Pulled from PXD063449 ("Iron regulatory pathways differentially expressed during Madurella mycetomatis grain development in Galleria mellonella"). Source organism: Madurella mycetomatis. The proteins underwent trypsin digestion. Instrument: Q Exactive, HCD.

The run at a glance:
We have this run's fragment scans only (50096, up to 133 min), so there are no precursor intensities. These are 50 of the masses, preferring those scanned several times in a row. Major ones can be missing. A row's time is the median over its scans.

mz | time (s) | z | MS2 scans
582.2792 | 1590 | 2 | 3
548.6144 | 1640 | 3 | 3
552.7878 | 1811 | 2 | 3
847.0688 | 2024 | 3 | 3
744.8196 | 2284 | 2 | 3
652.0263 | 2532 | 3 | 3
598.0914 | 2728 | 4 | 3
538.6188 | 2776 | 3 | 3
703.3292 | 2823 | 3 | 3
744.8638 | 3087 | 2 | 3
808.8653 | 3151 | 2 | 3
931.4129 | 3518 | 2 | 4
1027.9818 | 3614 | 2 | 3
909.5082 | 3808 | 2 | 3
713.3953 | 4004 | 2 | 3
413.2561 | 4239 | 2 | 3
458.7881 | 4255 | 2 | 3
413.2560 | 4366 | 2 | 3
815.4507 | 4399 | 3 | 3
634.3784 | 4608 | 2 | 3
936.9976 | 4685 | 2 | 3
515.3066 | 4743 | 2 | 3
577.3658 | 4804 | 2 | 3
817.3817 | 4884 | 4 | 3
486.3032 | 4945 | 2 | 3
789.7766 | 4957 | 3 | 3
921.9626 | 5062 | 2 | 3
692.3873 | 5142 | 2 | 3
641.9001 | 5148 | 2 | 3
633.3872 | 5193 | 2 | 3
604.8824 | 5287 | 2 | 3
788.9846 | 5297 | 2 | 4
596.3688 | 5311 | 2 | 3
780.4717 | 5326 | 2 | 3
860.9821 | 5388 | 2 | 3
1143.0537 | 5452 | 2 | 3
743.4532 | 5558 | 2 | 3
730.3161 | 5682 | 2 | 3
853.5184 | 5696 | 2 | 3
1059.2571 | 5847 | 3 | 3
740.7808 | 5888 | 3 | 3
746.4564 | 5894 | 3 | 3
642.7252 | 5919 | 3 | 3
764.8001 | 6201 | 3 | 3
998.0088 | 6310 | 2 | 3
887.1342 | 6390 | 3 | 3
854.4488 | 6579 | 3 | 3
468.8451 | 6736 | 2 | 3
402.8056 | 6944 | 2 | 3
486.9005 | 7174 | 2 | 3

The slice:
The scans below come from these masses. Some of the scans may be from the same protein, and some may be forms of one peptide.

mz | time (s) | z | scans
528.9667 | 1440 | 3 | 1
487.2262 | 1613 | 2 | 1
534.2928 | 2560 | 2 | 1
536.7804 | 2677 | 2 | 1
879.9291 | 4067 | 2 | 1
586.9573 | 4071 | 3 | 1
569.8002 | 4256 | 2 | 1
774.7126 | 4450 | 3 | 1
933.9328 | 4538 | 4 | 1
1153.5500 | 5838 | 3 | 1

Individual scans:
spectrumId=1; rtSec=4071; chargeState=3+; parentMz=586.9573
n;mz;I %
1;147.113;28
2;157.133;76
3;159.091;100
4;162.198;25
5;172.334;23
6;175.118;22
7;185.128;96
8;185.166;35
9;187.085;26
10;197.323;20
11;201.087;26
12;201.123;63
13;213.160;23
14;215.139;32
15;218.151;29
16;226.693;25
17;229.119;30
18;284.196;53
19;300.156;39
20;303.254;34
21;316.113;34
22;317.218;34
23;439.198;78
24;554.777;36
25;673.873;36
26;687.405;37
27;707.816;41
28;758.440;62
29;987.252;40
Labelled peaks: 147.113 = y1+ +K; 218.151 = y2+ +A; 317.218 = y3+ +V; 687.405 = y7+; 758.440 = y8+ +A; 185.128 = b2+ +AL; 300.156 = b3+ +D; 201.123 = y2-NH3+; 157.133 = a2+; 185.166 = internal LV-CO; 201.087 = internal EA; 213.160 = internal LV; 229.119 = internal LD; 284.196 = internal LVA; 316.113 = internal DEA; 159.091 = imm(W)
Suggested sequence: ALDDEAEAWAAEGLVAK
Assignment confidence: 0.90
Other possibilities: none
From: Ubiquitin-conjugating enzyme E2 Z (MMYC01_200515, A0A175WJA6)

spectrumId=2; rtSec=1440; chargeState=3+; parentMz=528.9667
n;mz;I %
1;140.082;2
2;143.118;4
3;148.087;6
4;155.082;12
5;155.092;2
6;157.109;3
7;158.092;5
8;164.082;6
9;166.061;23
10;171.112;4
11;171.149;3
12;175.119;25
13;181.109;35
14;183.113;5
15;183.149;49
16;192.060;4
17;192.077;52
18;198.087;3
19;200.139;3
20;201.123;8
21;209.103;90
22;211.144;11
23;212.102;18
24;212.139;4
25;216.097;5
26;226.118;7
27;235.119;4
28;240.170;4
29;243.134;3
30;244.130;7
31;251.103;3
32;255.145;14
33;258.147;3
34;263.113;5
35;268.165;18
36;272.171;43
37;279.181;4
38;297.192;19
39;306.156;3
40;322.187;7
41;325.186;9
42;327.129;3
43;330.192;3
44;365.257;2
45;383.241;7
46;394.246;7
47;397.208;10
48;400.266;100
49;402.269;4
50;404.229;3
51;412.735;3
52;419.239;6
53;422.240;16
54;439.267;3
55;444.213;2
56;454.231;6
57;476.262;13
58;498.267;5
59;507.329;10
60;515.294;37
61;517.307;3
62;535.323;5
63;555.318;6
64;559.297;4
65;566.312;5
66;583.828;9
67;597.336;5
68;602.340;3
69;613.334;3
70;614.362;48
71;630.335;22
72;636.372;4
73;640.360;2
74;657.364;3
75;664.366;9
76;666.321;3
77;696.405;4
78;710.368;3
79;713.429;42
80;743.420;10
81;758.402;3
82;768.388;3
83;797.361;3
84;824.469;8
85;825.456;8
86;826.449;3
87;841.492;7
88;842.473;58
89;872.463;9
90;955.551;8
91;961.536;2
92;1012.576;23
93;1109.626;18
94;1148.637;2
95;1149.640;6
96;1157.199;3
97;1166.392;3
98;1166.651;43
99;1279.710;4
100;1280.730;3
Labelled peaks: 175.119 = y1+ +R; 272.171 = y2+ +P; 400.266 = y3+ +K; 515.294 = y4+ +D; 258.147 = y4++; 614.362 = y5+ +V; 713.429 = y6+ +V; 842.473 = y7+ +E; 955.551 = y8+ +I; 1012.576 = y9+ +G; 1109.626 = y10+ +P; 555.318 = y10++; 1166.651 = y11+ +G; 583.828 = y11++; 209.103 = b2+ +AH; 306.156 = b3+ +P; 419.239 = b4+ +I; 476.262 = b5+ +G; 630.335 = b7+ +PG; 743.420 = b8+ +I; 872.463 = b9+ +E; 657.364 = b13++; 157.109 = y1-H2O+; 158.092 = y1-NH3+; 255.145 = y2-NH3+; 383.241 = y3-NH3+; 498.267 = y4-NH3+; 597.336 = y5-NH3+; 696.405 = y6-NH3+; 824.469 = y7-H2O+; 412.735 = y7-H2O++; 1148.637 = y11-H2O+; 181.109 = a2+; 602.340 = a7+; 143.118 = internal IG-CO; 155.082 = internal GP; 171.112 = internal IG; 183.149 = internal PI-CO; 211.144 = internal PI; 212.102 = internal GPG; 235.119 = internal HP; 243.134 = internal IE; 244.130 = internal DK; 268.165 = internal PIG; 325.186 = internal IGPG; 397.208 = internal PGIE; 422.240 = internal PIGPG; 535.323 = internal PIGPGI
Suggested sequence: AHPIGPGIEVVDKPR
Assignment confidence: 0.99
Other possibilities: none
From: Mitochondrial import protein 1 (MMYC01_208831, A0A175VR37)

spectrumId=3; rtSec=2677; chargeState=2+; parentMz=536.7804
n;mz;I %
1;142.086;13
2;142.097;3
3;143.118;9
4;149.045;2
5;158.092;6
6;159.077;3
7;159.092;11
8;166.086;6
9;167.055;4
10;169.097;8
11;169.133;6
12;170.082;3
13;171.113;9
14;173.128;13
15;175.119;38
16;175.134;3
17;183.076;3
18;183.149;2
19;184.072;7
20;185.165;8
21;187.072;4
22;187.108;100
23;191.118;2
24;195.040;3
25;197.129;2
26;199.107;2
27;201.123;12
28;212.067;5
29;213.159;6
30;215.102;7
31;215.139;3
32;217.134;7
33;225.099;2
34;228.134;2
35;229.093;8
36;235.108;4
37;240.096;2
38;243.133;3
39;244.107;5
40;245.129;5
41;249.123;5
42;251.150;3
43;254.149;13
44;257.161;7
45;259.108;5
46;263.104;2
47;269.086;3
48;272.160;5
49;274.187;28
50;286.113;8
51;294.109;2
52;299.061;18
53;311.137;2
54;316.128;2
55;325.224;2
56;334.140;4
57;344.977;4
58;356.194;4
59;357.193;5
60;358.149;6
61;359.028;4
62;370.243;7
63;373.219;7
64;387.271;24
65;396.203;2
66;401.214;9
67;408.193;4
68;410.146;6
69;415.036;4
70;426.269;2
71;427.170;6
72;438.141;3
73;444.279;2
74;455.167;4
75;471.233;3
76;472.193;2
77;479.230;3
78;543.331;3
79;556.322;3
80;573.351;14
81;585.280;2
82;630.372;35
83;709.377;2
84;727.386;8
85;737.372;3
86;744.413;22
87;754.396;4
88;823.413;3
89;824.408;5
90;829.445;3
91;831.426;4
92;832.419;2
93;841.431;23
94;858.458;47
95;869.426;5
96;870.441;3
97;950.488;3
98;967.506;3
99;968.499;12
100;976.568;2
Labelled peaks: 175.119 = y1+ +R; 274.187 = y2+ +V; 387.271 = y3+ +L; 573.351 = y4+ +W; 630.372 = y5+ +G; 744.413 = y6+ +N; 858.458 = y7+ +N; 215.102 = b2+ +DV; 158.092 = y1-NH3+; 257.161 = y2-NH3+; 370.243 = y3-NH3+; 556.322 = y4-NH3+; 727.386 = y6-NH3+; 841.431 = y7-NH3+; 311.137 = b3-H2O+; 187.108 = a2+; 185.165 = internal LV-CO; 213.159 = internal LV; 229.093 = internal NN; 244.107 = internal GW; 286.113 = internal NNG; 357.193 = internal GWL; 358.149 = internal NGW; 471.233 = internal NGWL; 472.193 = internal NNGW; 159.092 = imm(W)
Suggested sequence: DVNNGWLVR
Assignment confidence: 0.99
Other possibilities: none
From: Cytochrome b (cob, J3JRF2)

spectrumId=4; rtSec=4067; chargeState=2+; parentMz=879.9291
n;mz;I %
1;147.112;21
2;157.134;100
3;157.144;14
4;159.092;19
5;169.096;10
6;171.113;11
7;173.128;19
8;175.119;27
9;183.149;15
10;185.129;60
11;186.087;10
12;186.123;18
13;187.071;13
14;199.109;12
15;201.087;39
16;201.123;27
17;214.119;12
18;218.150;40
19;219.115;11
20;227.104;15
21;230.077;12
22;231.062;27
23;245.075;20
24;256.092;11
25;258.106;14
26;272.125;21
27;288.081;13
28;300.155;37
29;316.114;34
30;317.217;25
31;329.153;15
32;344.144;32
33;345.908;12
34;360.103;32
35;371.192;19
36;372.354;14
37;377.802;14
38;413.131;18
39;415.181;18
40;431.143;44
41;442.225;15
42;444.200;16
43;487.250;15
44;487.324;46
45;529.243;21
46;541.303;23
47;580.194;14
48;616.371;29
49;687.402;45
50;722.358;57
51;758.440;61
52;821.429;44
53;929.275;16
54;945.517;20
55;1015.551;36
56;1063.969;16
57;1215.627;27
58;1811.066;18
The same neutral mass as scan 1, at another charge and at about the same time. Recurring here: that scan's b2+, b3+, y1+, y2+, y3+, y7+ and y8+.
Labelled peaks: 147.112 = y1+ +K; 218.150 = y2+ +A; 317.217 = y3+ +V; 487.324 = y5+ +GL; 616.371 = y6+ +E; 687.402 = y7+ +A; 758.440 = y8+ +A; 1015.551 = y10+ +AW; 1215.627 = y12+ +AE; 185.129 = b2+ +AL; 300.155 = b3+ +D; 415.181 = b4+ +D; 201.123 = y2-NH3+; 157.134 = a2+; 171.113 = internal GL; 187.071 = internal EG; 201.087 = internal EA; 231.062 = internal DD; 245.075 = internal DE; 258.106 = internal AEG; 272.125 = internal AEA; 316.114 = internal DEA; 344.144 = internal LDD; 360.103 = internal DDE; 371.192 = internal AEGL; 431.143 = internal DDEA; 159.092 = imm(W)
Suggested sequence: ALDDEAEAWAAEGLVAK
Assignment confidence: 0.99
Other possibilities: none
From: Ubiquitin-conjugating enzyme E2 Z (MMYC01_200515, A0A175WJA6)

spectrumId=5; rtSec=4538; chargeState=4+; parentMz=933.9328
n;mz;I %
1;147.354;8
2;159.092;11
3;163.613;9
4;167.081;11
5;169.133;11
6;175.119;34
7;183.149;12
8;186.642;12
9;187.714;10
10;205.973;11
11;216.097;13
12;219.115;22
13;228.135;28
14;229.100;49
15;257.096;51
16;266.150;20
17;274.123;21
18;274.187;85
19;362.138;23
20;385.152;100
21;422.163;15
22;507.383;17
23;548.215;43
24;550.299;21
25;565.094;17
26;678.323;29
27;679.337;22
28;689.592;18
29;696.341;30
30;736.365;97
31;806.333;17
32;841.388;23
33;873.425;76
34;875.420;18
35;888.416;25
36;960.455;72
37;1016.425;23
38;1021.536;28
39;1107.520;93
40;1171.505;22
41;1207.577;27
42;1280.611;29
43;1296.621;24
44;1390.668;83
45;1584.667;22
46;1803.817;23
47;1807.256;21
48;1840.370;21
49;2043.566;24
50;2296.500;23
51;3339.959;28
Labelled peaks: no assignments
Suggested sequence: unidentified

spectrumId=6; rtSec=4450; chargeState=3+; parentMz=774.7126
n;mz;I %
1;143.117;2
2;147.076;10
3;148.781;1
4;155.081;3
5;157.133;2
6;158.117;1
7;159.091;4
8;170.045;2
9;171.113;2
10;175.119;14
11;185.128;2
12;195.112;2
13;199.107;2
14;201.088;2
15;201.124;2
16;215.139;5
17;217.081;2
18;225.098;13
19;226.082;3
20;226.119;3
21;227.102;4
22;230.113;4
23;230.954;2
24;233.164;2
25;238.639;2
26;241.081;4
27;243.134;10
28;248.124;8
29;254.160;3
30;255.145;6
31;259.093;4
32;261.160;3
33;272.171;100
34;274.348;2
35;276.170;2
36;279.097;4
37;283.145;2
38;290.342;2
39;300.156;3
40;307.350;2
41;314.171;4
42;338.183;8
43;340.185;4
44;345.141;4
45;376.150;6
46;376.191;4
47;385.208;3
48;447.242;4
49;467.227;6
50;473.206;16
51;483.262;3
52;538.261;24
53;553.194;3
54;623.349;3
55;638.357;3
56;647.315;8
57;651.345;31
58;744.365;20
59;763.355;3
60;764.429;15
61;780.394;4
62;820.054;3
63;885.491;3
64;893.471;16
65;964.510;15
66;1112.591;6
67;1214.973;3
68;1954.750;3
Labelled peaks: 175.119 = y1+ +R; 272.171 = y2+ +P; 647.315 = y5+ +PYD; 744.365 = y6+ +P; 225.098 = b2+ +SH; 338.183 = b3+ +I; 467.227 = b4+ +E; 538.261 = b5+ +A; 651.345 = b6+ +I; 764.429 = b7+ +I; 893.471 = b8+ +E; 447.242 = b8++; 964.510 = b9+ +A; 254.160 = y2-H2O+; 255.145 = y2-NH3+; 623.349 = a6+; 157.133 = internal AI-CO; 185.128 = internal AI; 195.112 = internal PP; 201.088 = internal EA; 215.139 = internal IE-CO; 241.081 = internal EE-H2O; 243.134 = internal IE; 259.093 = internal EE; 279.097 = internal YD; 314.171 = internal IEA; 376.150 = internal PYD; 473.206 = internal PPYD
Suggested sequence: SHIEAIIEALEEENPPYDPR
Assignment confidence: 0.99
Other possibilities: none
From: Ubiquitin-conjugating enzyme E2 Z (MMYC01_200515, A0A175WJA6)

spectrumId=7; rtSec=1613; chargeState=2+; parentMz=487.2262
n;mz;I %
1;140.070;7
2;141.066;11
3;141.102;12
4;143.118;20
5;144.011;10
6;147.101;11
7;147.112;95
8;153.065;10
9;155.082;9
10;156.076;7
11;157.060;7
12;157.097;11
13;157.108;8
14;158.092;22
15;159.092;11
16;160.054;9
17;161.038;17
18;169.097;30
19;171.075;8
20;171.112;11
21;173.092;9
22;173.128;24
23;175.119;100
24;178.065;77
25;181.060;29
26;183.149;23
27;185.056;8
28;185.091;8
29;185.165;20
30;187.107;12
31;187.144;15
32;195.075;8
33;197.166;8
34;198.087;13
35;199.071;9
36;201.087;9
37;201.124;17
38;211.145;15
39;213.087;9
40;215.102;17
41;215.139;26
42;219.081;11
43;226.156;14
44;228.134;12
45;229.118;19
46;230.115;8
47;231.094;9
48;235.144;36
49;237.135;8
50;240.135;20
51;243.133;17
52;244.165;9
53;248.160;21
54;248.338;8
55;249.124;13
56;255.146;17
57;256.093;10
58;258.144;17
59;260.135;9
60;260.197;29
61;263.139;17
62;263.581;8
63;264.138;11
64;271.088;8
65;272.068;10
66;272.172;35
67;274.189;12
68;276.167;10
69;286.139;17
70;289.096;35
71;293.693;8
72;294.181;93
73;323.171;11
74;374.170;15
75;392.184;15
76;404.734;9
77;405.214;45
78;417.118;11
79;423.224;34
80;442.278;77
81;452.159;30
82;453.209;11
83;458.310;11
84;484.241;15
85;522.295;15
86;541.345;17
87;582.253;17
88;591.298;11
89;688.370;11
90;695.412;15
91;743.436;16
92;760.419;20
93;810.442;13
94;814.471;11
Labelled peaks: 147.112 = y1+ +K; 294.181 = y2+ +F; 423.224 = y3+ +E; 522.295 = y4+ +V; 289.096 = b2+ +C[Carbamidomethyl]Q; 452.159 = b3+ +Y; 405.214 = y3-H2O+; 271.088 = b2-H2O+; 272.068 = b2-NH3+; 374.170 = internal YVE-H2O; 392.184 = internal YVE
Suggested sequence: C[Carbamidomethyl]QYVEFK
Assignment confidence: 0.98
Other possibilities: none
From: NADH dehydrogenase [ubiquinone] 1 beta subcomplex subunit 7 (MMYC01_205201, A0A175W7T4)

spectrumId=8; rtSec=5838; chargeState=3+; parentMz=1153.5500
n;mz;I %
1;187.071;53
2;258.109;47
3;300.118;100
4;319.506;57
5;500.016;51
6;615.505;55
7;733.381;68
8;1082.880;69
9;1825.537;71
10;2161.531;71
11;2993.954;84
Labelled peaks: 733.381 = y11++; 187.071 = b2+ +AD; 258.109 = b3+ +A
Suggested sequence: ADAEGRPM[Oxidation]YLESSSQANVAYYEKFGFEVKR
Assignment confidence: 0.60
Other possibilities: none
From: Puromycin N-acetyltransferase (MMYC01_205913, A0A175W2G7), if the peptide is right

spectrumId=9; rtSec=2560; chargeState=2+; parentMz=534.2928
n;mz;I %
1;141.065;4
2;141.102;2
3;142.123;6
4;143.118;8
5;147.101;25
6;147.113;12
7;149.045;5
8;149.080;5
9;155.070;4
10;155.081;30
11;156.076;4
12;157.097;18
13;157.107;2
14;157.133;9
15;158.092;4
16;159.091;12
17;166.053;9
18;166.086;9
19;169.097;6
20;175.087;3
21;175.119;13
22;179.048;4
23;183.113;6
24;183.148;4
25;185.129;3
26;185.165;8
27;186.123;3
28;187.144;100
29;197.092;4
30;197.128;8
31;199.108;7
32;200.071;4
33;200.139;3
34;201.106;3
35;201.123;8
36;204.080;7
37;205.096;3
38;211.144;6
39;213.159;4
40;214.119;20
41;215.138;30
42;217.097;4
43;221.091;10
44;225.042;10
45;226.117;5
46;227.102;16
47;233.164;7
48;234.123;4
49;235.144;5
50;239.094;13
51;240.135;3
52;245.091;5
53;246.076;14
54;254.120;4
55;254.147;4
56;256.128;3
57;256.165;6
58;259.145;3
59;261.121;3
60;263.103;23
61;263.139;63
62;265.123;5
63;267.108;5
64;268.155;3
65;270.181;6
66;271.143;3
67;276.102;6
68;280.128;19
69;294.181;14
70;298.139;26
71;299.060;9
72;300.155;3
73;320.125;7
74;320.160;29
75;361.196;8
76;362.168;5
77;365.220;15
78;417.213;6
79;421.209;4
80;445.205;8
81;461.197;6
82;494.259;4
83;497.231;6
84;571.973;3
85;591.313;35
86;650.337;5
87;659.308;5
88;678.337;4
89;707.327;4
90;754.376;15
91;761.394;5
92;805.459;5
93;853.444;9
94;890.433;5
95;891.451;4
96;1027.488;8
Labelled peaks: 147.113 = y1+ +K; 294.181 = y2+ +F; 365.220 = y3+ +A; 494.259 = y4+ +E; 591.313 = y5+ +P; 754.376 = y6+ +Y; 853.444 = y7+ +V; 215.138 = b2+ +TL; 197.128 = b2-H2O+; 187.144 = a2+; 280.128 = internal PEA-H2O; 298.139 = internal PEA; 445.205 = internal PEAF
Suggested sequence: TLVYPEAFK
Assignment confidence: 0.99
Other possibilities: none
From: Ubiquitin-conjugating enzyme E2 Z (MMYC01_200515, A0A175WJA6)

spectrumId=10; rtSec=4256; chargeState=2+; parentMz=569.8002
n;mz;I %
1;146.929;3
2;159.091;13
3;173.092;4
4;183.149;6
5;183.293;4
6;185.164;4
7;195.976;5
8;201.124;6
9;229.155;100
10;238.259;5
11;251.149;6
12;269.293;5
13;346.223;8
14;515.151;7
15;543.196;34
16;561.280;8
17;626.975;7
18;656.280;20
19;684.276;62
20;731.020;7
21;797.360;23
Labelled peaks: 229.155 = y2+ +PL; 684.276 = b6+; 797.360 = b7+ +L; 656.280 = a6+; 561.280 = precursor-NH3++; 251.149 = internal HL
Suggested sequence: DSC[Carbamidomethyl]AHLLIPL
Assignment confidence: 0.70
Other possibilities: none
From: NADH dehydrogenase [ubiquinone] 1 beta subcomplex subunit 7 (MMYC01_205201, A0A175W7T4), if the peptide is right

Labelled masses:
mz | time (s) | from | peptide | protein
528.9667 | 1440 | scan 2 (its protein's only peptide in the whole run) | AHPIGPGIEVVDKPR | Mitochondrial import protein 1 (A0A175VR37) (rests on one peptide)
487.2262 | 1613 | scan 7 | C[Carbamidomethyl]QYVEFK | NADH dehydrogenase [ubiquinone] 1 beta subcomplex subunit 7 (A0A175W7T4)
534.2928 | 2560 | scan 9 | TLVYPEAFK | Ubiquitin-conjugating enzyme E2 Z (A0A175WJA6)
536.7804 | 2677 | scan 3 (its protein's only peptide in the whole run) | DVNNGWLVR | cob (rests on one peptide)
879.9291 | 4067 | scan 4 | ALDDEAEAWAAEGLVAK | Ubiquitin-conjugating enzyme E2 Z (A0A175WJA6)
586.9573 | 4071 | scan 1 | ALDDEAEAWAAEGLVAK | Ubiquitin-conjugating enzyme E2 Z (A0A175WJA6)
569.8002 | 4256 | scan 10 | DSC[Carbamidomethyl]AHLLIPL (uncertain) | NADH dehydrogenase [ubiquinone] 1 beta subcomplex subunit 7 (A0A175W7T4), if the peptide is right
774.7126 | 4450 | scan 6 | SHIEAIIEALEEENPPYDPR | Ubiquitin-conjugating enzyme E2 Z (A0A175WJA6)
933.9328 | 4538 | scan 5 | unlabelled | -
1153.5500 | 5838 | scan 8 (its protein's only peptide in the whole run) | ADAEGRPM[Oxidation]YLESSSQANVAYYEKFGFEVKR (uncertain) | Puromycin N-acetyltransferase (A0A175W2G7), if the peptide is right (rests on one peptide)

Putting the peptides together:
- Scans 1, 4, 6 and 9: 3 peptides of Ubiquitin-conjugating enzyme E2 Z (MMYC01_200515, A0A175WJA6). These scans cover residues 267-283 and 388-416 of its 441 residues.